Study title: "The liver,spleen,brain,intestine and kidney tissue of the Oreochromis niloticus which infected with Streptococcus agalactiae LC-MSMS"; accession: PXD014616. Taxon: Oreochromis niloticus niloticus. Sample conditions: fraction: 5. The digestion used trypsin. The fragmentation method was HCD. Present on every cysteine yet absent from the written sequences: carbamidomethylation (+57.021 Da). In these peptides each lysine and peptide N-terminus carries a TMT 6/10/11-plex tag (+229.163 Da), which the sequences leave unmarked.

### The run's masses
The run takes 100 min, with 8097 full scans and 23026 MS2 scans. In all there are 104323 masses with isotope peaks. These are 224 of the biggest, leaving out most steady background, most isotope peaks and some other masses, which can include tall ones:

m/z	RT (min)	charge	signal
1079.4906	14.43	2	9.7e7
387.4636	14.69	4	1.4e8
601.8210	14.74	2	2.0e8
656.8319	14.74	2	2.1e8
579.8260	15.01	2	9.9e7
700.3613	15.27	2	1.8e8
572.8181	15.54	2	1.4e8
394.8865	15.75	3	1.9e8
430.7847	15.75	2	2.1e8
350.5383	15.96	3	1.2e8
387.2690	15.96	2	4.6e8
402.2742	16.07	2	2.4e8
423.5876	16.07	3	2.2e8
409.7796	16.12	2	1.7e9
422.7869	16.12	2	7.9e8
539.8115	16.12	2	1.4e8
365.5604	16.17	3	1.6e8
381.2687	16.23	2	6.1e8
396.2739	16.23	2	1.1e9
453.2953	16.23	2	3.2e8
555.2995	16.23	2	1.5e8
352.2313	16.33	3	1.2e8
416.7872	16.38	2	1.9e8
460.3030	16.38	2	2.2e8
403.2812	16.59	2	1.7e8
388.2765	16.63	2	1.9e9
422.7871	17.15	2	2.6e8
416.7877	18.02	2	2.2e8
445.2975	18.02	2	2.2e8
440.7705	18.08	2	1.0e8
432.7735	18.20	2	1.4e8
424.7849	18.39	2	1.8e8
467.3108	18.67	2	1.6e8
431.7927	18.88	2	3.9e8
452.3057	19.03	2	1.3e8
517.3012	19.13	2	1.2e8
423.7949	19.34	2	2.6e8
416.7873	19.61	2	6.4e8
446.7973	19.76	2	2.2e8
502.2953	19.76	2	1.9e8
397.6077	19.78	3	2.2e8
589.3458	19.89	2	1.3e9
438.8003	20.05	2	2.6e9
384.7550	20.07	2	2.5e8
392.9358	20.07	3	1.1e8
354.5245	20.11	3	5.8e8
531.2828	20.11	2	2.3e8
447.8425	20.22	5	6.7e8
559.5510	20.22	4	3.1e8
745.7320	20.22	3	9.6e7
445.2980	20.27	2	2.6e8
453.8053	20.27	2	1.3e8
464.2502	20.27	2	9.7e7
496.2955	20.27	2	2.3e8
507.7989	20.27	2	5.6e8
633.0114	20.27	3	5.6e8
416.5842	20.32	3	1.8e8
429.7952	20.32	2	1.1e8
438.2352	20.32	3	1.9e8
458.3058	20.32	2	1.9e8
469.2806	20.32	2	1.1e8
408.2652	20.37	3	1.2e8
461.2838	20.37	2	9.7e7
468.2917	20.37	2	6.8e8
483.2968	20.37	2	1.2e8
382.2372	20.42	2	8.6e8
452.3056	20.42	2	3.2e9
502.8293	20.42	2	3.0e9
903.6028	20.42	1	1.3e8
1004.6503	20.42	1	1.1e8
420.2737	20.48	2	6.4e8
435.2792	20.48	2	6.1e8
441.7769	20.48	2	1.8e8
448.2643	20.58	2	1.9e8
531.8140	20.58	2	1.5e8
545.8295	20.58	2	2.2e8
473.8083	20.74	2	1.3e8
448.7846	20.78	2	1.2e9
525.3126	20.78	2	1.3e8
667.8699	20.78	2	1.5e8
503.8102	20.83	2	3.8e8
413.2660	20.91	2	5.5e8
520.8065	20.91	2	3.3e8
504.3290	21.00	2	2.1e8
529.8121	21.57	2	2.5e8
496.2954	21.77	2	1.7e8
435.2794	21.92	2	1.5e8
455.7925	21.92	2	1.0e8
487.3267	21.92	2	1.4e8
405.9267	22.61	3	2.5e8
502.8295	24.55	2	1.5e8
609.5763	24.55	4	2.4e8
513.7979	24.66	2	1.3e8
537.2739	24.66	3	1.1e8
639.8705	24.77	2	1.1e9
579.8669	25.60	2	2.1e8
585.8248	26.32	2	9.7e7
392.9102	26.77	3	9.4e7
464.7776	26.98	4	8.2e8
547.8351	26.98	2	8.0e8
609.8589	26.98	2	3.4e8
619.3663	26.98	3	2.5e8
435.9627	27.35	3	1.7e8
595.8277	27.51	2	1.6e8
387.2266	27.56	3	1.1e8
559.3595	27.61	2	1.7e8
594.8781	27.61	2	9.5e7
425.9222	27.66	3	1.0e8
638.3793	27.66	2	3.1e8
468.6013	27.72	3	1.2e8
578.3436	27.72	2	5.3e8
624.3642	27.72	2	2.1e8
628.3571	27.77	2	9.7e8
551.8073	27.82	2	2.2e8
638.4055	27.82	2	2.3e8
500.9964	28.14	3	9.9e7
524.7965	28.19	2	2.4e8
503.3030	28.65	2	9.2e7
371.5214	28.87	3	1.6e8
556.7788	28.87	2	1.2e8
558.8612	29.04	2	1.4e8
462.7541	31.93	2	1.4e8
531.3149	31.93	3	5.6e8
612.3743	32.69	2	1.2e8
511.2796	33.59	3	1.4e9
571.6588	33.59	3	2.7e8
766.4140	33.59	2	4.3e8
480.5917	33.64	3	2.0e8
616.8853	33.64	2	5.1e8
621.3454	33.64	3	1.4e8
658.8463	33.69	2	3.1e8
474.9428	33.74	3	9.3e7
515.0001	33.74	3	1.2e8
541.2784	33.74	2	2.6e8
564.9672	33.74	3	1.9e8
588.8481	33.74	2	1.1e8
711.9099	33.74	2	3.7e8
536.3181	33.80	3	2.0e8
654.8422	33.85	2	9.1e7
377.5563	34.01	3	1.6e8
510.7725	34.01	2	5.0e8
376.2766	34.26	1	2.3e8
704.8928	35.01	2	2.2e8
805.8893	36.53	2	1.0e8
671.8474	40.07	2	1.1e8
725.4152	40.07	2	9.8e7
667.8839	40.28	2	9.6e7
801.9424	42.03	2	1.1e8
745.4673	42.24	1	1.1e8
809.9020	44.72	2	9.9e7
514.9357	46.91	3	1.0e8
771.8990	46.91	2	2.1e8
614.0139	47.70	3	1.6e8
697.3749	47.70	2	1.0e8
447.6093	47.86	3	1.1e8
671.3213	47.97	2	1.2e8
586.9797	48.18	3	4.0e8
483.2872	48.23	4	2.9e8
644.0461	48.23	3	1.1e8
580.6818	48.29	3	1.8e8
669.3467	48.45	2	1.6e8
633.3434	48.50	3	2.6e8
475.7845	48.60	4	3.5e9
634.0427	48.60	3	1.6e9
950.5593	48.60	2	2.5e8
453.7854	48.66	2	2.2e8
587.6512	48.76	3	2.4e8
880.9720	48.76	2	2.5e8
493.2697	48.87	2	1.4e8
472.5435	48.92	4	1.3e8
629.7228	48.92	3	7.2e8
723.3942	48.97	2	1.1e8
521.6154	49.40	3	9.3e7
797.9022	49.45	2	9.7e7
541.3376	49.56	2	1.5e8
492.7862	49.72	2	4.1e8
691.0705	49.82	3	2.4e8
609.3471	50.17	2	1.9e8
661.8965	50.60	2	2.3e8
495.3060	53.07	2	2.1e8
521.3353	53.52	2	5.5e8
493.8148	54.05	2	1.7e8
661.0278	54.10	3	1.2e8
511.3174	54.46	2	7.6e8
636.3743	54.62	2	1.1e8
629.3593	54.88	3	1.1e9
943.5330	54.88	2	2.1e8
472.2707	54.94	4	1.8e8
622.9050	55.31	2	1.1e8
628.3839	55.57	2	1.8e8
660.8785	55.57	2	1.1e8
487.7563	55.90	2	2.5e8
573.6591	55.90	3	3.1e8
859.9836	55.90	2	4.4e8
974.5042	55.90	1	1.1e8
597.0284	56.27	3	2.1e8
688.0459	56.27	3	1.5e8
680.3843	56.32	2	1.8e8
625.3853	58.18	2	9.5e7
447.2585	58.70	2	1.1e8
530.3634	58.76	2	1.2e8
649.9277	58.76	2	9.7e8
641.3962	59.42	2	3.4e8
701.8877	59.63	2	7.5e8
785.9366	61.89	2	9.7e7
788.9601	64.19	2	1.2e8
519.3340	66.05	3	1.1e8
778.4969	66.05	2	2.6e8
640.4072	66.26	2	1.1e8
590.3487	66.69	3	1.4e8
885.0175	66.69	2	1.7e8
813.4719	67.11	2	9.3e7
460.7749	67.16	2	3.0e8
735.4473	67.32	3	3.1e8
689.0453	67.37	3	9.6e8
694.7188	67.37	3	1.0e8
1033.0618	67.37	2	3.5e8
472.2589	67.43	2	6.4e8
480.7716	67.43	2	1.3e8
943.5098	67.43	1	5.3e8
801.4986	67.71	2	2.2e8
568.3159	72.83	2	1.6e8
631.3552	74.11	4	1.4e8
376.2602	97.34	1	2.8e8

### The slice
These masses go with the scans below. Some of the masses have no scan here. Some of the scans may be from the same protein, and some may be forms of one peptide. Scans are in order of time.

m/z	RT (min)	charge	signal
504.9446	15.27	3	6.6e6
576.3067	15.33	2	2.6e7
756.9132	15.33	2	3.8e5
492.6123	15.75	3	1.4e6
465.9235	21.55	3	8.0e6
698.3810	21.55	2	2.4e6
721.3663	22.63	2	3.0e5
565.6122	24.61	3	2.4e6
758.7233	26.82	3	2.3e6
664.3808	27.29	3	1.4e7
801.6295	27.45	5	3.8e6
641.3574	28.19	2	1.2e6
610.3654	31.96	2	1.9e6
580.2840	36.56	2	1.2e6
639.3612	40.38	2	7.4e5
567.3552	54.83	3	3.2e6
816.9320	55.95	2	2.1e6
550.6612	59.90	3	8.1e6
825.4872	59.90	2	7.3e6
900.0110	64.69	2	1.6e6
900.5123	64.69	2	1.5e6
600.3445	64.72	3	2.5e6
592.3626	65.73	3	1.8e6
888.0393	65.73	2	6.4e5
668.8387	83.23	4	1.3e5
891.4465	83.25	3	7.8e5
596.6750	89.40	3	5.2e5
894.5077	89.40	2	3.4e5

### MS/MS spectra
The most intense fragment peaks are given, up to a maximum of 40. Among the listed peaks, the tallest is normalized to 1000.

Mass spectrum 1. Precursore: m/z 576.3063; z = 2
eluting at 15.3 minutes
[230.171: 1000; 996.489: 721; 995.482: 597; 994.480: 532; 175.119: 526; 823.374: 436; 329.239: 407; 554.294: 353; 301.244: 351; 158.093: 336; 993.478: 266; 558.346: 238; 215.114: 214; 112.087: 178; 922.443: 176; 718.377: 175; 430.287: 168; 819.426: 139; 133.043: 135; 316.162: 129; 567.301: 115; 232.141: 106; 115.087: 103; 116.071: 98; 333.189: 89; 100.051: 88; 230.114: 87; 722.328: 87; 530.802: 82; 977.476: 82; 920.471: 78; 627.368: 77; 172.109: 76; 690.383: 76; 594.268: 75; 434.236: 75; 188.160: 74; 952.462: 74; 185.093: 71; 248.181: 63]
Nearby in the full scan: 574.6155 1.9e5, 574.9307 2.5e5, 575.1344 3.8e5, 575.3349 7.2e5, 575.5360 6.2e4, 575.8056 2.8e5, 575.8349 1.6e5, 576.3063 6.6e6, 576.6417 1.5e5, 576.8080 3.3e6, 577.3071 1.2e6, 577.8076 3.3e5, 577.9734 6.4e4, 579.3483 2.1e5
Peak assignments:
y1 +R: 175.12
y2 +G: 232.14
y3 +T: 333.19
y4 +T: 434.24
y5 +C: 594.27
y6 +Q: 722.33
y7 +T: 823.37
b1 +V: 329.24
b2 +T: 430.29
b3 +Q: 558.35
b4 +C: 718.38
b5 +T: 819.43
b6 +T: 920.47
y1-NH3: 158.09
y2-NH3: 215.11
y3-NH3: 316.16
a1: 301.24
a4: 690.38
parent-H2O²⁺: 567.30
int(TQ): 230.11
imm. R-NH3: 112.09
imm. C(cam): 133.04
intact tag: 230.17
Suggested sequence: VTQCTTGR - 99%
From: ADRM1 26S proteasome ubiquitin receptor (ADRM1, A0A669CEZ3)

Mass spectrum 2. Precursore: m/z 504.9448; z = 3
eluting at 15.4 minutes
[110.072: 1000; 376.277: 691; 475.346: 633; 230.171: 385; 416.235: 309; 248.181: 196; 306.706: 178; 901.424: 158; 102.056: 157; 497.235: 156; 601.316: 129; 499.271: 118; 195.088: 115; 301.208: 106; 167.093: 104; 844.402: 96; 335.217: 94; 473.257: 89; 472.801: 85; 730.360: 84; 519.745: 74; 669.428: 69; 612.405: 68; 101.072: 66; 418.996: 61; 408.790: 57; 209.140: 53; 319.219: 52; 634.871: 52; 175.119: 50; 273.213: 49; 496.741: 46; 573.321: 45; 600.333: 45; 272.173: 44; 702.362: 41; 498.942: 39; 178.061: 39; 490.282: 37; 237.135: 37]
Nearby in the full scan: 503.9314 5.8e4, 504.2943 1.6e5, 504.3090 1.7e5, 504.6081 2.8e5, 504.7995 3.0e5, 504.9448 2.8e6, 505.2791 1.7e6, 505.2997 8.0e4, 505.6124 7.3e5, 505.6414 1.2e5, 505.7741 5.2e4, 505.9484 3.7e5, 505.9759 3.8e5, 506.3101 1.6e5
Peak assignments:
y1 +K: 376.28
y2 +V: 475.35
y3 +H: 612.41
y3²⁺: 306.71
y4 +G: 669.43
y4²⁺: 335.22
b1 +A: 301.21
b2 +N(deam): 416.24
b3 +G: 473.26
b4 +Q: 601.32
b5 +E: 730.36
b6 +N: 844.40
b7 +G: 901.42
b8²⁺ +H: 519.75
a1: 273.21
a4: 573.32
a5: 702.36
parent-H2O³⁺: 498.94
parent-NH3³⁺: 499.27
int(GH-CO): 167.09
int(GH): 195.09
int(HV-CO): 209.14
int(HV): 237.14
imm. Q: 101.07
imm. E: 102.06
imm. H: 110.07
intact tag: 230.17
Suggested sequence: AN(deam)GQENGHVK - 99%
From: MARCKS-like 1a (marcksl1a, A0A669DRX1)

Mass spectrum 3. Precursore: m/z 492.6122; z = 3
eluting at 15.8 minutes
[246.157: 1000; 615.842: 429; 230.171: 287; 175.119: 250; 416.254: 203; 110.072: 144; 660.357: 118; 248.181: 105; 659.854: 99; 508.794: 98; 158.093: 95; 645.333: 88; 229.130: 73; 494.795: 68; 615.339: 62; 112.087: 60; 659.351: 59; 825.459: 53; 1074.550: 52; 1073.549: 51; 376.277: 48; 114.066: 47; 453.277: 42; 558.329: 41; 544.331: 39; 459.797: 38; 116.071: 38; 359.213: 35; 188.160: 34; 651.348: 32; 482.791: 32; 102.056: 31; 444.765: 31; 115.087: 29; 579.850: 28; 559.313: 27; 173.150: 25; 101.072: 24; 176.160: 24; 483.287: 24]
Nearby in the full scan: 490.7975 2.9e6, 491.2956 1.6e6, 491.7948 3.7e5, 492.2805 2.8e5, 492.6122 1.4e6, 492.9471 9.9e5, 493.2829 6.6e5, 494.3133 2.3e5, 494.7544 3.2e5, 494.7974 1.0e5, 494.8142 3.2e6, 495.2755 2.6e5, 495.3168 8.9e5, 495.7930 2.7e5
Peak assignments:
y1 +R: 175.12
y2 +A: 246.16
y6: 645.33
y8²⁺ +KD: 559.31
b1 +E: 359.21
b3²⁺ +KD: 416.25
b4²⁺ +G: 444.77
b5²⁺ +Q: 508.79
b6²⁺ +V: 558.33
b7²⁺ +D: 615.84
y1-NH3: 158.09
y2-NH3: 229.13
imm. Q: 101.07
imm. E: 102.06
imm. R-NH3: 112.09
intact tag: 230.17
Suggested sequence: EKDGQVDAR - 99%
From: Protein kinase C binding protein 1, like (ZMYND8, A0A669BW75)

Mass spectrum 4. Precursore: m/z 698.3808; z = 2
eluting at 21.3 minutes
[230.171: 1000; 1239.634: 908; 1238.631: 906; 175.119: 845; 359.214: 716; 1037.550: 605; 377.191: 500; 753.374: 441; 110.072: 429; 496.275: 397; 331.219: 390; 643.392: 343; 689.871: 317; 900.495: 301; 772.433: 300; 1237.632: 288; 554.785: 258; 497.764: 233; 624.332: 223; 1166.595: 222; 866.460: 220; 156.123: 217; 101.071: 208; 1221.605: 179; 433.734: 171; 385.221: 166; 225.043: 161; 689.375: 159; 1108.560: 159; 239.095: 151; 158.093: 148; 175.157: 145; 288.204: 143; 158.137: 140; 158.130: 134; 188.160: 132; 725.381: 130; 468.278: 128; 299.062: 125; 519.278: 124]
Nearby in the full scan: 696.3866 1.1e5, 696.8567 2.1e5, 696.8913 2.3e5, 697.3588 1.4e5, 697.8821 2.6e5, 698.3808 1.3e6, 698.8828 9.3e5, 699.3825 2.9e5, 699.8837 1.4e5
Peak assignments:
y1 +R: 175.12
y2 +L: 288.20
y5 +LQN: 643.39
y6 +E: 772.43
y7 +Q: 900.50
y8 +H: 1037.55
y8²⁺: 519.28
b1 +E: 359.21
b2 +H: 496.28
b3 +Q: 624.33
b4 +E: 753.37
b4²⁺: 377.19
b5 +L: 866.46
b5²⁺: 433.73
b6²⁺ +Q: 497.76
b7 +N: 1108.56
b7²⁺: 554.79
y1-NH3: 158.09
y3-NH3: 385.22
a1: 331.22
a2: 468.28
a4: 725.38
parent-H2O²⁺: 689.38
parent-NH3²⁺: 689.87
imm. Q: 101.07
imm. H: 110.07
intact tag: 230.17
Suggested sequence: EHQELQNLR - 99%
From: Endoplasmic reticulum transmembrane protein (bcap29, I3JBN9)

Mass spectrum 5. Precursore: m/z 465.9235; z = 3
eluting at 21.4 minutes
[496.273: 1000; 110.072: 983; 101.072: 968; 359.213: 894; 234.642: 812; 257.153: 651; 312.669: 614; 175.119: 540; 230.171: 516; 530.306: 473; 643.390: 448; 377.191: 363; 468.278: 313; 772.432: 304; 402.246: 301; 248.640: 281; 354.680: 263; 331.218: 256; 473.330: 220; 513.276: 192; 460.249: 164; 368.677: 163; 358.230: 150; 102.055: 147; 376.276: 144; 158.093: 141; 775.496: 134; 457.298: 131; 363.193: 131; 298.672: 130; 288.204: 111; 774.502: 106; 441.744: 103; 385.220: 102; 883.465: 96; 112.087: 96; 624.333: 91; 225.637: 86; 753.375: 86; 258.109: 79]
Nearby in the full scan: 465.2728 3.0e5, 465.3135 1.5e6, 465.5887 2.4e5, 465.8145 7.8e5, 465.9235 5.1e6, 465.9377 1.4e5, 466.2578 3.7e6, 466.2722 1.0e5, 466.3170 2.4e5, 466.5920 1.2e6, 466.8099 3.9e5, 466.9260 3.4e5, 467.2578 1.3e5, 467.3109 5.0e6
Same neutral mass as scan 4, in a different charge state and at about the same time. The peaks in common include scan 4's b2, b3, b4, b4²⁺, y1, y2, y5 and y6.
Peak assignments:
y1 +R: 175.12
y2 +L: 288.20
y3 +N: 402.25
y4 +Q: 530.31
y5 +L: 643.39
y6 +E: 772.43
b1 +E: 359.21
b2 +H: 496.27
b2²⁺: 248.64
b3 +Q: 624.33
b3²⁺: 312.67
b4 +E: 753.38
b4²⁺: 377.19
y1-NH3: 158.09
y3-NH3: 385.22
y4-NH3: 513.28
y7-NH3: 883.47
y7-H2O²⁺: 441.74
b4-NH3²⁺: 368.68
a1: 331.22
a2: 468.28
parent-NH3³⁺: 460.25
int(QE): 258.11
imm. Q: 101.07
imm. E: 102.06
imm. H: 110.07
imm. R-NH3: 112.09
intact tag: 230.17
Suggested sequence: EHQELQNLR - 99%
From: Endoplasmic reticulum transmembrane protein (bcap29, I3JBN9)

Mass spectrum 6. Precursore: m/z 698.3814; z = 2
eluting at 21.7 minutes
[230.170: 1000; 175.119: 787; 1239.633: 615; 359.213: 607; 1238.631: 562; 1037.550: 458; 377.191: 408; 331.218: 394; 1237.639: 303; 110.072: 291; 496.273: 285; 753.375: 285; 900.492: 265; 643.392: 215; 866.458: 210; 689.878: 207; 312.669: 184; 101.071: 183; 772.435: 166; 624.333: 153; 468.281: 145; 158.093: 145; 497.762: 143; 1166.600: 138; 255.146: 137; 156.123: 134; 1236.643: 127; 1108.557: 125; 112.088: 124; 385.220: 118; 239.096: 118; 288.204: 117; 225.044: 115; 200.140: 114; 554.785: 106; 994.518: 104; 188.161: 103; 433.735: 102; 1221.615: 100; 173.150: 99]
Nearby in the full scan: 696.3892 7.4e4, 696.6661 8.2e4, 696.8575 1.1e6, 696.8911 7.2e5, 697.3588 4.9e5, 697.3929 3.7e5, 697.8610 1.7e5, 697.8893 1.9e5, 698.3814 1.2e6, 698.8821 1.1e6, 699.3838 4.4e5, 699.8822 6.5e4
The same neutral mass as scan 5, in a different charge state and at about the same time. Shared peaks include scan 5's b2, b3, b4, b4²⁺, y1, y2, y5 and y6.
Peak assignments:
y1 +R: 175.12
y2 +L: 288.20
y5 +LQN: 643.39
y6 +E: 772.44
y7 +Q: 900.49
y8 +H: 1037.55
b1 +E: 359.21
b2 +H: 496.27
b3 +Q: 624.33
b4 +E: 753.38
b4²⁺: 377.19
b5 +L: 866.46
b5²⁺: 433.74
b6 +Q: 994.52
b6²⁺: 497.76
b7 +N: 1108.56
b7²⁺: 554.79
y1-NH3: 158.09
y3-NH3: 385.22
a1: 331.22
a2: 468.28
imm. Q: 101.07
imm. H: 110.07
imm. R-NH3: 112.09
intact tag: 230.17
Suggested sequence: EHQELQNLR - 99%
From: Endoplasmic reticulum transmembrane protein (bcap29, I3JBN9)

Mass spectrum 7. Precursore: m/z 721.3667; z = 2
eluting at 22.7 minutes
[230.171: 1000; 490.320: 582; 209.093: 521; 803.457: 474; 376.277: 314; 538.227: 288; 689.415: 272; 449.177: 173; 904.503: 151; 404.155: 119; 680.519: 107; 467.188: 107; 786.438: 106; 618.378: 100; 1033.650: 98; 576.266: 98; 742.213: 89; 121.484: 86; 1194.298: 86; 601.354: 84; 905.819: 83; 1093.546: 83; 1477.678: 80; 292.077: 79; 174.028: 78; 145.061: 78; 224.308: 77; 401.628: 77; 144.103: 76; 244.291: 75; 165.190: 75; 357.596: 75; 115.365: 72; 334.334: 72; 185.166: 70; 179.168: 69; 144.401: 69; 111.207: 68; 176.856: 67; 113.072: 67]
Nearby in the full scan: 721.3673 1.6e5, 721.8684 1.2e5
Peak assignments: no ion series assigned
Suggested sequence: not identified

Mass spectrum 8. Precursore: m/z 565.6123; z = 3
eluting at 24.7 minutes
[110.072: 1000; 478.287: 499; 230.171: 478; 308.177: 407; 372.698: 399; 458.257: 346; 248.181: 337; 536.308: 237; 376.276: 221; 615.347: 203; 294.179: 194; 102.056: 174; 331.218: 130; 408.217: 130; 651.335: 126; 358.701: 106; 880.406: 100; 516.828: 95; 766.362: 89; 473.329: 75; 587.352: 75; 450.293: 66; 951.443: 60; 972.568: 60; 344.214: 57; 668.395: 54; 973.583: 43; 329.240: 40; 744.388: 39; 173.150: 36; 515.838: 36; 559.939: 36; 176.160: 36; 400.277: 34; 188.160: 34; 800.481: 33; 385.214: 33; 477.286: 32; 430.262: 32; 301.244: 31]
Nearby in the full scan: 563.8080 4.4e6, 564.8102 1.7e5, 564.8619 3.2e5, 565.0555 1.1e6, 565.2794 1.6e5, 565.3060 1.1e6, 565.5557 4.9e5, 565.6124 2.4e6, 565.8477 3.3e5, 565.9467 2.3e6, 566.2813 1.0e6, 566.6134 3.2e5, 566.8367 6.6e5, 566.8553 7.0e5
Peak assignments:
y1 +K: 376.28
y2 +C: 536.31
y3 +D: 651.34
y4 +D: 766.36
y5 +N: 880.41
y6 +A: 951.44
b1 +T: 331.22
b2 +F: 478.29
b3 +H: 615.35
b3²⁺: 308.18
b4 +E: 744.39
b4²⁺: 372.70
b5²⁺ +A: 408.22
a2: 450.29
a3: 587.35
parent-NH3³⁺: 559.94
imm. E: 102.06
imm. H: 110.07
intact tag: 230.17
Suggested sequence: TFHEANDDCK - 99%
From: Mannose receptor, C type 1b (LOC100710017, A0A669DC15)

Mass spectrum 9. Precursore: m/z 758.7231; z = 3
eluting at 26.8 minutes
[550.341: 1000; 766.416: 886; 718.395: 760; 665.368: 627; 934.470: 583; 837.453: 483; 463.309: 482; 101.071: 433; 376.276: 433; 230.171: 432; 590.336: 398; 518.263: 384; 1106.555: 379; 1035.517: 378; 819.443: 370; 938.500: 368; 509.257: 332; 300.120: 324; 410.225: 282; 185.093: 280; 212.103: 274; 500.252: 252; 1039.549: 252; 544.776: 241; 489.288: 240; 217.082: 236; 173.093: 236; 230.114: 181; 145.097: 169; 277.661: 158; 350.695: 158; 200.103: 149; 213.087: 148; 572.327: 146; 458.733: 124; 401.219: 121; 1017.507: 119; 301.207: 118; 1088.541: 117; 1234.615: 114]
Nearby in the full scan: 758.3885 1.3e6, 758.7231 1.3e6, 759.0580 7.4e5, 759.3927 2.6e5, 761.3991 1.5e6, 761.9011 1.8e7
Peak assignments:
y1 +K: 376.28
y2 +S: 463.31
y3 +S: 550.34
y4 +D: 665.37
y5 +T: 766.42
y6 +A: 837.45
y7 +T: 938.50
y8 +T: 1039.55
b1 +A: 301.21
b3 +ST: 489.29
b4 +T: 590.34
b5 +Q: 718.40
b6 +T: 819.44
b7 +D: 934.47
b8 +T: 1035.52
b9 +A: 1106.56
b10 +Q: 1234.62
y6-H2O²⁺: 410.23
b4-H2O: 572.33
b8-H2O: 1017.51
b9-H2O: 1088.54
int(TA-CO): 145.10
int(TA): 173.09
int(AQ): 200.10
int(TQ-H2O): 212.10
int(TD): 217.08
int(TQ): 230.11
imm. Q: 101.07
intact tag: 230.17
Suggested sequence: ASTTQTDTAQTTATDSSK as its M+1 isotope - 99%
From: Clustered mitochondria protein homolog (CLUH, I3JN14)

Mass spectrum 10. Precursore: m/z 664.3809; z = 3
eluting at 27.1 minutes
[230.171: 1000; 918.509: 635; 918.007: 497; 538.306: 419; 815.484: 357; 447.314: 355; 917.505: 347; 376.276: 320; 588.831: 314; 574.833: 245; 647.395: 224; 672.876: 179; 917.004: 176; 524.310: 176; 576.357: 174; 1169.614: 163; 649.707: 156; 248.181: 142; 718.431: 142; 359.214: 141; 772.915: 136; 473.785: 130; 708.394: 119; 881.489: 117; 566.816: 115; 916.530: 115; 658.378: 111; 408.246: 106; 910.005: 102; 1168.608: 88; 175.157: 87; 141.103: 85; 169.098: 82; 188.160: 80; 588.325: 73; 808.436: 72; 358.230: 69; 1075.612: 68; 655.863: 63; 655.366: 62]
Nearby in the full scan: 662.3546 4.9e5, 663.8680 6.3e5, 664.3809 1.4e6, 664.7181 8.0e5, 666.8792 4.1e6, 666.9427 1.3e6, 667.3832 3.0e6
Peak assignments:
y1 +K: 376.28
y2 +A: 447.31
y3 +E: 576.36
y4 +A: 647.40
y5 +A: 718.43
y6 +P: 815.48
y6²⁺: 408.25
y7 +T: 916.53
b1 +E: 359.21
b4²⁺ +TKE: 473.79
b5 +E: 1075.61
b5²⁺: 538.31
b6²⁺ +T: 588.83
b8²⁺ +PA: 672.88
b9²⁺ +A: 708.39
b10²⁺ +E: 772.92
b11²⁺ +A: 808.44
parent-H2O³⁺: 658.38
int(PA-CO): 141.10
int(PA): 169.10
intact tag: 230.17
Suggested sequence: ETKEETPAAEAK - 99%
From: MARCKS-like 1a (marcksl1a, A0A669DRX1)

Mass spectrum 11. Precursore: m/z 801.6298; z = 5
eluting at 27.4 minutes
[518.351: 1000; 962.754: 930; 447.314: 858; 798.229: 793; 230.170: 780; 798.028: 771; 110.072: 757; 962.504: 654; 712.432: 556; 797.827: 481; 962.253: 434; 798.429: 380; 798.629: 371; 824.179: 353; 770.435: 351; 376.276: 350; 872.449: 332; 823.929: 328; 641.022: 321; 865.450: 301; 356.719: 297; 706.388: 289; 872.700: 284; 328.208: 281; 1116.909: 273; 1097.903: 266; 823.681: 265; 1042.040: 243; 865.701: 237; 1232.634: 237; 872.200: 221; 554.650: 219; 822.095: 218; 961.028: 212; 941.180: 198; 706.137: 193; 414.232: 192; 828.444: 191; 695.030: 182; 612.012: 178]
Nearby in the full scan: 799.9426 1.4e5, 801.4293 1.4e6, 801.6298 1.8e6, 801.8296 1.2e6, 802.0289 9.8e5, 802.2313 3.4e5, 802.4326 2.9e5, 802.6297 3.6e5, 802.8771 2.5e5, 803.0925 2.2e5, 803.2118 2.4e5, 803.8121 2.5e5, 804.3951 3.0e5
Peak assignments:
y1 +K: 376.28
y2 +A: 447.31
y3 +A: 518.35
y4²⁺ +H: 328.21
y5 +G: 712.43
y5²⁺: 356.72
y6²⁺ +N(deam): 414.23
y10²⁺: 770.44
y15²⁺: 1042.04
y15³⁺: 695.03
b9³⁺: 554.65
b11³⁺ +AT: 612.01
b12²⁺ +S: 961.03
b12³⁺: 641.02
b17²⁺: 1232.63
b17³⁺: 822.10
b18³⁺ +K: 941.18
b22³⁺: 1097.90
b23³⁺ +G: 1116.91
parent-H2O⁵⁺: 797.83
parent-NH3⁵⁺: 798.03
imm. H: 110.07
intact tag: 230.17
parent-NH3⁵⁺+i: 798.23
parent-NH3⁵⁺+2i: 798.43
parent-NH3⁵⁺+3i: 798.63
Suggested sequence: KGSEEGKEEATSPTTEDKPEEN(deam)GHAAK as its M+1 isotope - 90%
From: MARCKS-like 1a (marcksl1a, A0A669DRX1)

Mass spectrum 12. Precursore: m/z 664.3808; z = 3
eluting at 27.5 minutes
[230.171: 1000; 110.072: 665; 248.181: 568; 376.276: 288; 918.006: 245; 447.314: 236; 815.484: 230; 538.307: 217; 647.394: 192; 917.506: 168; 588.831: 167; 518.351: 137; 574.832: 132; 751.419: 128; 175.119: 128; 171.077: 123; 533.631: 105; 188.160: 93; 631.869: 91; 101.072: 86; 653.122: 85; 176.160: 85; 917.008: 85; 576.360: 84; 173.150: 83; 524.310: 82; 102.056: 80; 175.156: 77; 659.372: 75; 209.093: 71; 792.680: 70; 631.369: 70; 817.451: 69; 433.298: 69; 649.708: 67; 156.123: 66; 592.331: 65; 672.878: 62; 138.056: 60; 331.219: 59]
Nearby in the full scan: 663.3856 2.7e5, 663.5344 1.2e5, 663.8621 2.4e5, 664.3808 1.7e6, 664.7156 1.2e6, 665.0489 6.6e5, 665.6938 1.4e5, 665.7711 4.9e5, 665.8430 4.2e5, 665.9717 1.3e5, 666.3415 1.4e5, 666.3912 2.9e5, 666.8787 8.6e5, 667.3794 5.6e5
Same precursor as scan 10 and at about the same time. The peaks in common include that scan's b5²⁺, b6²⁺, b8²⁺, y1, y2, y3, y4 and y6.
Peak assignments:
y1 +K: 376.28
y2 +A: 447.31
y3 +E: 576.36
y4 +A: 647.39
y6 +PA: 815.48
b5²⁺: 538.31
b6²⁺ +T: 588.83
b8²⁺ +PA: 672.88
a1: 331.22
imm. E: 102.06
intact tag: 230.17
Suggested sequence: ETKEETPAAEAK - 99%
From: MARCKS-like 1a (marcksl1a, A0A669DRX1)

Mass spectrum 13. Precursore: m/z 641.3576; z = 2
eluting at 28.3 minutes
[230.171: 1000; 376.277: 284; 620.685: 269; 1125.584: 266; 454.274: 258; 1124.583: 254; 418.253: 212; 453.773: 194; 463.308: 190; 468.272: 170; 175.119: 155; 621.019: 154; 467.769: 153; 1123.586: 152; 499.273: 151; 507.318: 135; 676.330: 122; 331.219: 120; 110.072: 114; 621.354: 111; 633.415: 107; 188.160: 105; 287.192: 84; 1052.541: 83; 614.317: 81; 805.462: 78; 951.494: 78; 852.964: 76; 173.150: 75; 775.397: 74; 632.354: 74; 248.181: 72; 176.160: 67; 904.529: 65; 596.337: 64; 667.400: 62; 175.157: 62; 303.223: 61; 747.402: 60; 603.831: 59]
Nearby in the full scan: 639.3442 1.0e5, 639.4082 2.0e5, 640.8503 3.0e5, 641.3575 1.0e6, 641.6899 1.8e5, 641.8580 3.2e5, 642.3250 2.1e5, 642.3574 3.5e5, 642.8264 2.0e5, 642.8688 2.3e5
Peak assignments:
y1 +K: 376.28
y2 +M: 507.32
y6: 951.49
b1 +T: 331.22
b4 +GCQ: 676.33
b5 +V: 775.40
a1: 303.22
a5: 747.40
parent-H2O²⁺: 632.35
intact tag: 230.17
Suggested sequence: TGCQVMK - 95%
From: N-acylneuraminate cytidylyltransferase (CMAS, A0A669ETG8)

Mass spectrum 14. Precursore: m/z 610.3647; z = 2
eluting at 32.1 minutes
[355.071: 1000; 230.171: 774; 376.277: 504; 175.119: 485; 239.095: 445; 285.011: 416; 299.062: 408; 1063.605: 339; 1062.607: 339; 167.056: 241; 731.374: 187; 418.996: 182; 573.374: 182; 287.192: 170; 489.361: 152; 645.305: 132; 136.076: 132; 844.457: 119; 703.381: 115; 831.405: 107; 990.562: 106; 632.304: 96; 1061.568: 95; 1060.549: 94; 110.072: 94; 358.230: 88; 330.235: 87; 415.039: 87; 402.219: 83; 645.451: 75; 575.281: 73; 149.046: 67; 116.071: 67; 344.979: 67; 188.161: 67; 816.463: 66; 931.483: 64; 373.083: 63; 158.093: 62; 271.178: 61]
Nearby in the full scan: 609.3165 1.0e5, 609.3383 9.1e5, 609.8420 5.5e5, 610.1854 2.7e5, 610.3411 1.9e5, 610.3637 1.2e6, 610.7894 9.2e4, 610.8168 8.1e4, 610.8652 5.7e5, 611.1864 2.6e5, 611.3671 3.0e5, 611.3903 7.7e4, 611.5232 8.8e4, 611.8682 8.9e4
Peak assignments:
y1 +K: 376.28
y2 +L: 489.36
b1 +G: 287.19
b4 +QGC: 632.30
b5 +V: 731.37
b6 +L: 844.46
a5: 703.38
intact tag: 230.17
Suggested sequence: GQGCVLK - 60%; GQCGVLK - 10%
From: Glial cell line-derived neurotrophic factor (LOC100691094, A0A669F306), if the peptide is right
Probable co-eluting peptide: GDQDSVVLR (2+), giving y1 175.12, b2 402.22, y5 573.37, b4 645.31, y7 816.46, b6 831.41, y8 931.48

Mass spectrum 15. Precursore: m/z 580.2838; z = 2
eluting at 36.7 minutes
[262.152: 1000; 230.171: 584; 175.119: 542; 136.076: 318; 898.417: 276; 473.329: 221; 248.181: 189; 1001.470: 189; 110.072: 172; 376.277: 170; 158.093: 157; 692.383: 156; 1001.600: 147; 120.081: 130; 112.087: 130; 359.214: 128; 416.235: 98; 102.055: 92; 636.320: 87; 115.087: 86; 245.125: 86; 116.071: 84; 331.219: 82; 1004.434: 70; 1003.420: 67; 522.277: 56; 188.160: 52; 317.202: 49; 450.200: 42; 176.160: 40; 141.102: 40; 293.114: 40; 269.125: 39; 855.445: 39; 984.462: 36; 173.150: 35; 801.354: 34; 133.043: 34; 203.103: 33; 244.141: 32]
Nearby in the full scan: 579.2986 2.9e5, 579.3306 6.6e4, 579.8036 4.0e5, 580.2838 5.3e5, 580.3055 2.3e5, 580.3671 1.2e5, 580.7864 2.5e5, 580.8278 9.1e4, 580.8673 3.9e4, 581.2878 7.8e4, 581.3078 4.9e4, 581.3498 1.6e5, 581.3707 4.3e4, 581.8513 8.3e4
Peak assignments:
y1 +R: 175.12
y2 +S: 262.15
y6: 801.35
b1 +E: 359.21
b2 +Y: 522.28
b3 +N: 636.32
b5 +FD: 898.42
y1-NH3: 158.09
y2-H2O: 244.14
y2-NH3: 245.13
a1: 331.22
imm. E: 102.06
imm. R-NH3: 112.09
imm. F: 120.08
imm. Y: 136.08
intact tag: 230.17
Suggested sequence: EYNFDSR - 98%
From: Clustered mitochondria protein homolog (CLUH, I3JN14)

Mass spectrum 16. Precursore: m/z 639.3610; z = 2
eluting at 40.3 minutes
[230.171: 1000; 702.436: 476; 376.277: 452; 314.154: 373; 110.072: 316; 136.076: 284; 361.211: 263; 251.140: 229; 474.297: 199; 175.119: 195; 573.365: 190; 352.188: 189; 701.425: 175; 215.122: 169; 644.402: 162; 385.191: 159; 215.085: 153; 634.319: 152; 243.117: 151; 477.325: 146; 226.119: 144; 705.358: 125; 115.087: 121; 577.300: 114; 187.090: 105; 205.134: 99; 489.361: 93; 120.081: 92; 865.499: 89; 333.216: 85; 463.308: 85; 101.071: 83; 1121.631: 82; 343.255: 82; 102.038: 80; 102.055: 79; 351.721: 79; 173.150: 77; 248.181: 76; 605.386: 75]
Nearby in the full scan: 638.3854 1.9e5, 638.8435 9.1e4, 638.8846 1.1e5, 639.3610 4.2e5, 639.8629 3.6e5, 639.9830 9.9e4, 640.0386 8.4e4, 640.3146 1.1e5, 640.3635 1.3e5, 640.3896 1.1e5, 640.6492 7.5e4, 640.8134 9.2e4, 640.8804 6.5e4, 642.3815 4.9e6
Peak assignments: no ion series assigned
Suggested sequence: none found

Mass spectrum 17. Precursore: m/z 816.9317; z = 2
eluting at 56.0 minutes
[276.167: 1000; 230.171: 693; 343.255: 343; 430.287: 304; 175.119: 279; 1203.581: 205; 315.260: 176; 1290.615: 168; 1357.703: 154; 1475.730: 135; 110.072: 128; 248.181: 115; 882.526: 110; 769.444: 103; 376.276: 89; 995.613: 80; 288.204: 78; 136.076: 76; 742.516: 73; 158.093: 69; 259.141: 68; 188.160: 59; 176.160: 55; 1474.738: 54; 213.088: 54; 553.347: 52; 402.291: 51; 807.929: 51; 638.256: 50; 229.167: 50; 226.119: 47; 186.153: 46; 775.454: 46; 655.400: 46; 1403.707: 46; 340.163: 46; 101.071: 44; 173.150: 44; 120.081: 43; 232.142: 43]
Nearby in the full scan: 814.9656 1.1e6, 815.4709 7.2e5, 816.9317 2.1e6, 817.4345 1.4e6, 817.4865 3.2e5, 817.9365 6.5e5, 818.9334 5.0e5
Peak assignments:
y1 +R: 175.12
y2 +T: 276.17
y5 +SCD: 638.26
y10: 1203.58
y11 +S: 1290.62
b1 +L: 343.26
b2 +S: 430.29
b4 +PQ: 655.40
b5 +N: 769.44
b6 +L: 882.53
b7 +I: 995.61
b10 +SCD: 1357.70
y1-NH3: 158.09
y2-NH3: 259.14
a1: 315.26
a2: 402.29
parent-H2O²⁺: 807.93
int(PQ): 226.12
int(PQN): 340.16
imm. Q: 101.07
intact tag: 230.17
Suggested sequence: LSPQNLISCDTR - 99%
From: Tubulointerstitial nephritis antigen like 1 (TINAGL1, A0A669B8B7)

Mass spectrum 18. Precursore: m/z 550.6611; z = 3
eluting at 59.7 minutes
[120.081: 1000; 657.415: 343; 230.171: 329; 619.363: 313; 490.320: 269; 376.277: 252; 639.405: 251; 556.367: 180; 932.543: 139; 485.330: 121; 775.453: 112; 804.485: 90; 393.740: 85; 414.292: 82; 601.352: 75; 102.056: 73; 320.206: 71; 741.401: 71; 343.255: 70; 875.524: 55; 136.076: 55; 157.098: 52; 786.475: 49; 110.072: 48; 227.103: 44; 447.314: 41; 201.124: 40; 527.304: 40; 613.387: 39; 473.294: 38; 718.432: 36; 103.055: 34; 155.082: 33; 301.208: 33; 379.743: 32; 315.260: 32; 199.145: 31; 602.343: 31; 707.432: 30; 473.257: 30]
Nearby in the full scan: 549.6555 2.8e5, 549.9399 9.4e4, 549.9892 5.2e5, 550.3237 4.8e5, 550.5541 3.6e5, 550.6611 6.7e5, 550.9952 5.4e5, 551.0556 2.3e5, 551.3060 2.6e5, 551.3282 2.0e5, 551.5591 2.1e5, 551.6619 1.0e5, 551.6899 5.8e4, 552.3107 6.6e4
Peak assignments:
y1 +K: 376.28
y2 +N: 490.32
y3 +E: 619.36
y4 +V: 718.43
y5 +G: 775.45
b1 +L: 343.26
b2 +A: 414.29
b3 +A: 485.33
b4 +A: 556.37
b5 +T: 657.42
b6 +F: 804.49
b7 +A: 875.52
b8 +G: 932.54
y2-NH3: 473.29
y3-H2O: 601.35
b5-H2O: 639.41
b6-H2O: 786.48
a1: 315.26
int(GV): 157.10
imm. E: 102.06
imm. F: 120.08
intact tag: 230.17
Suggested sequence: LAAATFAGVENK - 99%
From: Solute carrier family 25 member 12 (SLC25A12, A0A669BEX0)

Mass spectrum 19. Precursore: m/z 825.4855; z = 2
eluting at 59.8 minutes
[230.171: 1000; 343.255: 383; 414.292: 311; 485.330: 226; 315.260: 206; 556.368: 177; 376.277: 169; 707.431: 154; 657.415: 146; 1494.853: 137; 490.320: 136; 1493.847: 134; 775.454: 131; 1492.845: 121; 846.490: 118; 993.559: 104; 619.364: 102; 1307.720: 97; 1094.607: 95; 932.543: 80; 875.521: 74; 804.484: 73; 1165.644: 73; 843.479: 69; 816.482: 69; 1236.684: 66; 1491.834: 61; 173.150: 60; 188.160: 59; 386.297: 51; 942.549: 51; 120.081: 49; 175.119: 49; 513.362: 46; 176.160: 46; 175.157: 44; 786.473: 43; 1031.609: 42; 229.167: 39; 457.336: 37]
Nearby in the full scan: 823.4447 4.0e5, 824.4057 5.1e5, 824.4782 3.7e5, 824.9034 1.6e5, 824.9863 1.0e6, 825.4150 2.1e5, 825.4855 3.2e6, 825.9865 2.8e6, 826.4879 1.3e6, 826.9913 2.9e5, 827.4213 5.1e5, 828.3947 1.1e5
Same neutral mass as scan 18, at another charge and at about the same time. Recurring here: that scan's b5, b6, b7, b8, y1, y2, y3 and y5.
Peak assignments:
y1 +K: 376.28
y2 +N: 490.32
y3 +E: 619.36
y5 +GV: 775.45
y6 +A: 846.49
y7 +F: 993.56
y8 +T: 1094.61
y9 +A: 1165.64
y10 +A: 1236.68
y11 +A: 1307.72
b1 +L: 343.26
b2 +A: 414.29
b3 +A: 485.33
b4 +A: 556.37
b5 +T: 657.42
b6 +F: 804.48
b7 +A: 875.52
b8 +G: 932.54
b9 +V: 1031.61
b6-H2O: 786.47
a1: 315.26
a2: 386.30
a3: 457.34
parent-H2O²⁺: 816.48
imm. F: 120.08
intact tag: 230.17
Suggested sequence: LAAATFAGVENK - 99%
From: Solute carrier family 25 member 12 (SLC25A12, A0A669BEX0)

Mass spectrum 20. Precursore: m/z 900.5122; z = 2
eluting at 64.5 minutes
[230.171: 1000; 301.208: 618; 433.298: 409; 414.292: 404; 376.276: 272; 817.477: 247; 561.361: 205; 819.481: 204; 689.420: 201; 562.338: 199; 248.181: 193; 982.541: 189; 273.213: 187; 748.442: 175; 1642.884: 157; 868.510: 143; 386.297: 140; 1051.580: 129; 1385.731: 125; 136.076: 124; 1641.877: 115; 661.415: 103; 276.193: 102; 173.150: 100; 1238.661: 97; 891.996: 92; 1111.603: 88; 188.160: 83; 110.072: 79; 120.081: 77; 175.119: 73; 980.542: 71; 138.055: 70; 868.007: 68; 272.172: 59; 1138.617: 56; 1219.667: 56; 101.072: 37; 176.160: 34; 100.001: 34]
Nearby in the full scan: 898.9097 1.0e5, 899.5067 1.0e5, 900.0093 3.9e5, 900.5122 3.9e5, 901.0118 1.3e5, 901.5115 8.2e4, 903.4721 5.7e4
Peak assignments:
y1 +K: 376.28
y2 +G: 433.30
y3 +E: 562.34
y4 +V: 661.42
y5 +S: 748.44
y6 +A: 819.48
y7 +Y: 982.54
y9 +QQ: 1238.66
y10 +F: 1385.73
b1 +A: 301.21
b2 +I: 414.29
b3 +F: 561.36
b4 +Q: 689.42
b5 +Q: 817.48
b6 +Y: 980.54
b7 +A: 1051.58
b8 +S: 1138.62
b9-H2O: 1219.67
a1: 273.21
a2: 386.30
imm. Q: 101.07
imm. F: 120.08
imm. Y: 136.08
intact tag: 230.17
Suggested sequence: AIFQQYASVEGK as its M+1 isotope - 99%
From: Solute carrier family 25 member 12 (SLC25A12, A0A669BEX0)

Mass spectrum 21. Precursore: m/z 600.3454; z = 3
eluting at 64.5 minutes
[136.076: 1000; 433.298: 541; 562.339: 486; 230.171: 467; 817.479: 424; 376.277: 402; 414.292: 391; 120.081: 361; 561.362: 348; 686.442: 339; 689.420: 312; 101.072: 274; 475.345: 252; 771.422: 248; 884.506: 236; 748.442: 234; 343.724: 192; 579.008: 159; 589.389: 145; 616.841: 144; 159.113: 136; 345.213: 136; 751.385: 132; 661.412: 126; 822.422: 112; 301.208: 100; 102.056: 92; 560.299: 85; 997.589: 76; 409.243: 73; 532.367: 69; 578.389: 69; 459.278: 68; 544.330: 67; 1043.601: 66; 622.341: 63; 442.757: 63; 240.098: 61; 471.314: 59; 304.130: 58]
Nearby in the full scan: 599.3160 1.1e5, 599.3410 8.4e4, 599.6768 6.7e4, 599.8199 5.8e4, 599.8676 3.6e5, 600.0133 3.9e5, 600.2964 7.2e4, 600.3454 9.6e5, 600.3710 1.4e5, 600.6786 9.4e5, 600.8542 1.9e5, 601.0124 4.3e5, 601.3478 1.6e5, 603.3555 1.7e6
Peak assignments:
y1 +K: 376.28
y2 +G: 433.30
y3 +E: 562.34
y4 +V: 661.41
y5 +S: 748.44
b1 +A: 301.21
b2 +I: 414.29
b3 +F: 561.36
b4 +Q: 689.42
b5 +Q: 817.48
y3-H2O: 544.33
imm. Q: 101.07
imm. E: 102.06
imm. F: 120.08
imm. Y: 136.08
intact tag: 230.17
Suggested sequence: AIFQQYASVEGK - 99%
From: Solute carrier family 25 member 12 (SLC25A12, A0A669BEX0)

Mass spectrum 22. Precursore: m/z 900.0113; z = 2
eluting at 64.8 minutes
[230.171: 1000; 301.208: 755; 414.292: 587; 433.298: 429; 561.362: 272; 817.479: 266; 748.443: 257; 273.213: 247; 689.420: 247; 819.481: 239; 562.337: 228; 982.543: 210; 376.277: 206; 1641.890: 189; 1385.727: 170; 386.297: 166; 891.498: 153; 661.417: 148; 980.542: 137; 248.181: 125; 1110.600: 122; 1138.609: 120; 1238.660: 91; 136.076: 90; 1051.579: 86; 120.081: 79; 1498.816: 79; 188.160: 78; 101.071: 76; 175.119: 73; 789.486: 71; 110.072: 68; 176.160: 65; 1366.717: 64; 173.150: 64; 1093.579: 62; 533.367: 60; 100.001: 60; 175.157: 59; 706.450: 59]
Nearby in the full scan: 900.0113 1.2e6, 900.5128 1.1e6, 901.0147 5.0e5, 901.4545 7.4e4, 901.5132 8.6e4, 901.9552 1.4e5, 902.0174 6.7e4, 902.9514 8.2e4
Same neutral mass as scan 21, in a different charge state and at about the same time. Shared peaks include that scan's b2, b3, b4, b5, y1, y2, y3 and y5.
Peak assignments:
y1 +K: 376.28
y2 +G: 433.30
y3 +E: 562.34
y5 +SV: 748.44
y6 +A: 819.48
y7 +Y: 982.54
y8 +Q: 1110.60
y9 +Q: 1238.66
y10 +F: 1385.73
y11 +I: 1498.82
b1 +A: 301.21
b2 +I: 414.29
b3 +F: 561.36
b4 +Q: 689.42
b5 +Q: 817.48
b6 +Y: 980.54
b7 +A: 1051.58
b8 +S: 1138.61
b10 +VE: 1366.72
y8-NH3: 1093.58
a1: 273.21
a2: 386.30
a3: 533.37
a5: 789.49
parent-NH3²⁺: 891.50
imm. Q: 101.07
imm. F: 120.08
imm. Y: 136.08
intact tag: 230.17
Suggested sequence: AIFQQYASVEGK - 99%
From: Solute carrier family 25 member 12 (SLC25A12, A0A669BEX0)

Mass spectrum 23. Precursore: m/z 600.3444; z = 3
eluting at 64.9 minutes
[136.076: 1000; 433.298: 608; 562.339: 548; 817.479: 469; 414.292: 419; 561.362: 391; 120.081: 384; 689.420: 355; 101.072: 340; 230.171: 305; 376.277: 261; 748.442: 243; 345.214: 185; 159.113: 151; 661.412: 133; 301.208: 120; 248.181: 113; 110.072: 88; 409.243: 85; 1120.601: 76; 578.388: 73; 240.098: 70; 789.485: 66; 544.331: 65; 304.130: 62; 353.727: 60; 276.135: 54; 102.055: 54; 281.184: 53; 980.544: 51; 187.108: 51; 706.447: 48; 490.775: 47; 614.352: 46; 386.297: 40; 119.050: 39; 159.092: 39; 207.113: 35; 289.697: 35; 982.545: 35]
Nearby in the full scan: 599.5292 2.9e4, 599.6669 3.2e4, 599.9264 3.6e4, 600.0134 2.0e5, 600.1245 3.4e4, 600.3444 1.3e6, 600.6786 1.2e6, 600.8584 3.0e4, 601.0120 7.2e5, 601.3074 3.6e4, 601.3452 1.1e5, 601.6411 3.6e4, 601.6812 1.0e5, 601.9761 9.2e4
Same precursor as scan 21 and at about the same time. Shared peaks include that scan's b3, b4, b5, y1, y2, y3, y4 and y5.
Peak assignments:
y1 +K: 376.28
y2 +G: 433.30
y3 +E: 562.34
y4 +V: 661.41
y5 +S: 748.44
y7 +YA: 982.55
b1 +A: 301.21
b2 +I: 414.29
b3 +F: 561.36
b4 +Q: 689.42
b5 +Q: 817.48
b6 +Y: 980.54
y3-H2O: 544.33
b8-H2O: 1120.60
a2: 386.30
a5: 789.49
int(SV-CO): 159.11
int(SV): 187.11
int(FQ): 276.14
imm. Q: 101.07
imm. E: 102.06
imm. F: 120.08
imm. Y: 136.08
intact tag: 230.17
Suggested sequence: AIFQQYASVEGK - 99%
From: Solute carrier family 25 member 12 (SLC25A12, A0A669BEX0)

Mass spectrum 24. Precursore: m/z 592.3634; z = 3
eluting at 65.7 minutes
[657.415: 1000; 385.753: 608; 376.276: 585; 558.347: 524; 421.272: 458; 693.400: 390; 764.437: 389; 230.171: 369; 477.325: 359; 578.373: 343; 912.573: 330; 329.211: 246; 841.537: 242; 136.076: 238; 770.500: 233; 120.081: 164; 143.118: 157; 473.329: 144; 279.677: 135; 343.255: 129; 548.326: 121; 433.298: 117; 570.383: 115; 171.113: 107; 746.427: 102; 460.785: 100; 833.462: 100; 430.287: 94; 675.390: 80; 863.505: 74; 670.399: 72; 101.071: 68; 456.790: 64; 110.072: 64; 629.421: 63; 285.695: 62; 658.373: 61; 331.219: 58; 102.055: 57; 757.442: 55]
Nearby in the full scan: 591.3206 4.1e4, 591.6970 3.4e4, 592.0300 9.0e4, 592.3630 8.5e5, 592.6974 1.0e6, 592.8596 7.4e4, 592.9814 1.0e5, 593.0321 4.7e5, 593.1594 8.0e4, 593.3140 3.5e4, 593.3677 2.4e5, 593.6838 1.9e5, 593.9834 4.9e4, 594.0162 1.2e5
Peak assignments:
y1 +K: 376.28
y2 +T: 477.33
y3 +T: 578.37
y4 +D: 693.40
y5 +A: 764.44
y6 +V: 863.51
b1 +T: 331.22
b2 +V: 430.29
b3 +Q: 558.35
b4 +V: 657.42
b5 +I: 770.50
b6 +A: 841.54
b7 +A: 912.57
y4-H2O: 675.39
y5-H2O: 746.43
a4: 629.42
int(AV-CO): 143.12
int(AV): 171.11
imm. Q: 101.07
intact tag: 230.17
Suggested sequence: TVQVIAAVADTTK - 99%
From: Solute carrier family 25 member 12 (SLC25A12, A0A669BEX0)

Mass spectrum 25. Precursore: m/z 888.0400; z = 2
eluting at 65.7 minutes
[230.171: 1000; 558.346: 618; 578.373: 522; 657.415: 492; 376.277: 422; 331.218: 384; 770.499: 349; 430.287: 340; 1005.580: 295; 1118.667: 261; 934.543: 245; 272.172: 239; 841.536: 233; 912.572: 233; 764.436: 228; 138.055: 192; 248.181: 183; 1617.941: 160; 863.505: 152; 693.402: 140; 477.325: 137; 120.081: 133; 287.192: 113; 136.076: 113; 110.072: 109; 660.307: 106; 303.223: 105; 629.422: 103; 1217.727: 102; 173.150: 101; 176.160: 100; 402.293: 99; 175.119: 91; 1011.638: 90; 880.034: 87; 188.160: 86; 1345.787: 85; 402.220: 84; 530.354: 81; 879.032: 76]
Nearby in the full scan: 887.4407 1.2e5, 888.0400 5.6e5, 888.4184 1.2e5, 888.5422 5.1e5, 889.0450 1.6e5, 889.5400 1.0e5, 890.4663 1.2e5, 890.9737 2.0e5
The same neutral mass as scan 24, at another charge and at about the same time. Recurring here: that scan's b6, b7, y1, y2, y3, y4, y5 and y6.
Peak assignments:
y1 +K: 376.28
y2 +T: 477.33
y3 +T: 578.37
y4 +D: 693.40
y5 +A: 764.44
y6 +V: 863.51
y7 +A: 934.54
y8 +A: 1005.58
y9 +I: 1118.67
y10 +V: 1217.73
y11 +Q: 1345.79
b1 +T: 331.22
b2 +V: 430.29
b3 +Q: 558.35
b4 +V: 657.42
b5 +I: 770.50
b6 +A: 841.54
b7 +A: 912.57
b8 +V: 1011.64
a1: 303.22
a2: 402.29
a3: 530.35
a4: 629.42
parent-H2O²⁺: 879.03
intact tag: 230.17
Suggested sequence: TVQVIAAVADTTK - 99%
From: Solute carrier family 25 member 12 (SLC25A12, A0A669BEX0)

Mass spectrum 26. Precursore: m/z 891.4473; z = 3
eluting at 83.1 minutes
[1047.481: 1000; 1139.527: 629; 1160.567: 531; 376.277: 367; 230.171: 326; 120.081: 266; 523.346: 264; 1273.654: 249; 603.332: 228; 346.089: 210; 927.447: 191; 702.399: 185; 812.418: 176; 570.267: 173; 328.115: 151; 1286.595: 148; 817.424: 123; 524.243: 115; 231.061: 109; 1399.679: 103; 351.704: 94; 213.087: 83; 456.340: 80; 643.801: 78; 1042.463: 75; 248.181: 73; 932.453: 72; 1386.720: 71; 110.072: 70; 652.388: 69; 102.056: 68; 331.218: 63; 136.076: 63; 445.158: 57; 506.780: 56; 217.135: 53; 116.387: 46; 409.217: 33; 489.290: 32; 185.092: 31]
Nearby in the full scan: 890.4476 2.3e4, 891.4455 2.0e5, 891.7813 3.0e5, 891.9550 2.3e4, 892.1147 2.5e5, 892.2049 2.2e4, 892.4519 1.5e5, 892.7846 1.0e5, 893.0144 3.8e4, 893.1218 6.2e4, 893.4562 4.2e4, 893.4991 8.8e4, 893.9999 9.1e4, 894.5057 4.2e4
Peak assignments:
y1 +K: 376.28
y2 +F: 523.35
y3 +E: 652.39
y4 +C: 812.42
y5 +D: 927.45
y7 +PD: 1139.53
y7²⁺: 570.27
y8 +F: 1286.60
y8²⁺: 643.80
y9 +I: 1399.68
b1 +T: 331.22
b3 +TG: 489.29
b4 +N: 603.33
b5 +V: 702.40
b6 +D: 817.42
b7 +D: 932.45
b8 +D: 1047.48
b9 +L: 1160.57
b10 +I: 1273.65
int(PD-CO): 185.09
int(PD): 213.09
int(DD): 231.06
int(PDD): 328.12
int(DDD): 346.09
int(VDDD): 445.16
imm. E: 102.06
imm. F: 120.08
intact tag: 230.17
Suggested sequence: TTGNVDDDLIIFPDDCEFK - 99%
From: ADRM1 26S proteasome ubiquitin receptor (ADRM1, A0A669CEZ3)

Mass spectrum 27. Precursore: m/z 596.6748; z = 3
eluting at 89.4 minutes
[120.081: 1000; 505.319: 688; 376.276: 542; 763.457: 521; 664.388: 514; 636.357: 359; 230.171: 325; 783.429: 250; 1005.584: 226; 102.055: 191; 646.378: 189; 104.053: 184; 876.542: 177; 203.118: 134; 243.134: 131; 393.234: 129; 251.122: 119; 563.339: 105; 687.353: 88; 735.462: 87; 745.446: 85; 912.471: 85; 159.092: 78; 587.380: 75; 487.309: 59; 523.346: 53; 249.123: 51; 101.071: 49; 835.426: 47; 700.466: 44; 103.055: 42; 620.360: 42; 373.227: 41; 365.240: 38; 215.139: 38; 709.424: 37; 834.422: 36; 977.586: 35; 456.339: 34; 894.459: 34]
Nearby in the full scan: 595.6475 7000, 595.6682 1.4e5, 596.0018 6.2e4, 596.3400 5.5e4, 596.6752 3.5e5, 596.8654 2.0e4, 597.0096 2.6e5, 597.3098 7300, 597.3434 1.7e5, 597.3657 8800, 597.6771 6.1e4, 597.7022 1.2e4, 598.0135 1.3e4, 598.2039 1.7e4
Peak assignments:
y1 +K: 376.28
y2 +E: 505.32
y3 +M: 636.36
y4 +F: 783.43
y5 +E: 912.47
b1 +Y: 393.23
b3 +LG: 563.34
b4 +T: 664.39
b5 +V: 763.46
b6 +L: 876.54
b7 +E: 1005.58
y2-H2O: 487.31
y5-H2O: 894.46
b4-H2O: 646.38
b5-H2O: 745.45
a1: 365.24
a5: 735.46
a7: 977.59
int(LE-CO): 215.14
int(LE): 243.13
imm. E: 102.06
imm. M: 104.05
imm. F: 120.08
intact tag: 230.17
Suggested sequence: YLGTVLEFMEK - 99%
From: Clustered mitochondria protein homolog (CLUH, I3JN14)

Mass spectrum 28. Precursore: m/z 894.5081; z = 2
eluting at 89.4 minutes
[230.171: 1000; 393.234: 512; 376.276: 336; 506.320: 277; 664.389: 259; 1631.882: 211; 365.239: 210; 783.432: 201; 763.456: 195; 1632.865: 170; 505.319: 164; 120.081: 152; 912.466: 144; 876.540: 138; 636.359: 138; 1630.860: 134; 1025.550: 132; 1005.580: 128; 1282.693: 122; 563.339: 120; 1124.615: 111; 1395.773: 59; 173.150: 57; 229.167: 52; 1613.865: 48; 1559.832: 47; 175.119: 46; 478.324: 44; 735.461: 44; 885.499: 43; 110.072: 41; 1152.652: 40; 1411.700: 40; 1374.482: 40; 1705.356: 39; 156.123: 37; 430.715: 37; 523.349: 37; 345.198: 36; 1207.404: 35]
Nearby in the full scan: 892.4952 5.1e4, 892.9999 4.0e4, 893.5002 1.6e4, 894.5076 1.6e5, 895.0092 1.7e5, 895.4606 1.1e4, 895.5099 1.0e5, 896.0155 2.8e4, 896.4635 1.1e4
Same neutral mass as scan 27, in a different charge state and at about the same time. The peaks in common include scan 27's b5, b6, b7, y1, y2, y3, y4 and y5.
Peak assignments:
y1 +K: 376.28
y2 +E: 505.32
y3 +M: 636.36
y4 +F: 783.43
y5 +E: 912.47
y6 +L: 1025.55
y7 +V: 1124.62
y9 +GT: 1282.69
y10 +L: 1395.77
b1 +Y: 393.23
b2 +L: 506.32
b3 +G: 563.34
b4 +T: 664.39
b5 +V: 763.46
b6 +L: 876.54
b7 +E: 1005.58
b8 +F: 1152.65
a1: 365.24
a2: 478.32
a5: 735.46
parent-H2O²⁺: 885.50
imm. F: 120.08
intact tag: 230.17
Suggested sequence: YLGTVLEFMEK - 99%
From: Clustered mitochondria protein homolog (CLUH, I3JN14)

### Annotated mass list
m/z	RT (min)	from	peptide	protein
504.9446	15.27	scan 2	AN(deam)GQENGHVK	marcksl1a
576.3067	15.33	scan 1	VTQCTTGR	ADRM1
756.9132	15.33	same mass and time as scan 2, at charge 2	AN(deam)GQENGHVK	marcksl1a
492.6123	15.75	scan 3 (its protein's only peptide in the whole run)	EKDGQVDAR	ZMYND8 (rests on one peptide)
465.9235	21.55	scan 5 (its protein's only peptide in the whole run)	EHQELQNLR	bcap29 (rests on one peptide)
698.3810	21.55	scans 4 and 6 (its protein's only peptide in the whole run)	EHQELQNLR	bcap29 (rests on one peptide)
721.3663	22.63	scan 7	not assigned	-
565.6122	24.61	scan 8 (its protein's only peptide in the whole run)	TFHEANDDCK	Mannose receptor, C type 1b (A0A669DC15) (rests on one peptide)
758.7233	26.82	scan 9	ASTTQTDTAQTTATDSSK as its M+1 isotope	CLUH
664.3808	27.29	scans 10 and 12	ETKEETPAAEAK	marcksl1a
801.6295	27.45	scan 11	KGSEEGKEEATSPTTEDKPEEN(deam)GHAAK as its M+1 isotope	marcksl1a
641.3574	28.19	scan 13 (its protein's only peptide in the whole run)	TGCQVMK	CMAS (rests on one peptide)
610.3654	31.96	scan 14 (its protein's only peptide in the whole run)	GQGCVLK (uncertain)	Glial cell line-derived neurotrophic factor (A0A669F306), if the peptide is right (rests on one peptide)
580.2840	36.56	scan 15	EYNFDSR	CLUH
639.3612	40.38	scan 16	not assigned	-
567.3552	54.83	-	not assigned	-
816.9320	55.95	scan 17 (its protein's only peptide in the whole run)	LSPQNLISCDTR	TINAGL1 (rests on one peptide)
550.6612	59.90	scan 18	LAAATFAGVENK	SLC25A12
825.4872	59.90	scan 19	LAAATFAGVENK	SLC25A12
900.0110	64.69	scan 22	AIFQQYASVEGK	SLC25A12
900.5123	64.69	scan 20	AIFQQYASVEGK as its M+1 isotope	SLC25A12
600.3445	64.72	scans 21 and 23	AIFQQYASVEGK	SLC25A12
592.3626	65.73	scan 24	TVQVIAAVADTTK	SLC25A12
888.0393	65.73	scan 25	TVQVIAAVADTTK	SLC25A12
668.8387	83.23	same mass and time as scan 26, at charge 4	TTGNVDDDLIIFPDDCEFK	ADRM1
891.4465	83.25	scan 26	TTGNVDDDLIIFPDDCEFK	ADRM1
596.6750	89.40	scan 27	YLGTVLEFMEK	CLUH
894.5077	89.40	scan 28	YLGTVLEFMEK	CLUH

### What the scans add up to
- Scans 1 and 26: 2 peptides of ADRM1 26S proteasome ubiquitin receptor (ADRM1, A0A669CEZ3). These scans cover residues 64-82 and 84-91 of its 410 residues.
- Scans 2, 10, 11 and 12: 3 peptides of MARCKS-like 1a (marcksl1a, A0A669DRX1). These scans cover residues 24-33 and 114-152 of its 201 residues.
- Scans 9, 15, 27 and 28: 3 peptides of Clustered mitochondria protein homolog (CLUH, I3JN14). These scans cover residues 644-661, 842-852 and 982-988 of its 1327 residues.
- Scans 18, 19, 20, 21, 22, 23, 24 and 25: 3 peptides of Solute carrier family 25 member 12 (SLC25A12, A0A669BEX0). These scans cover residues 18-29, 57-69 and 642-653 of its 676 residues.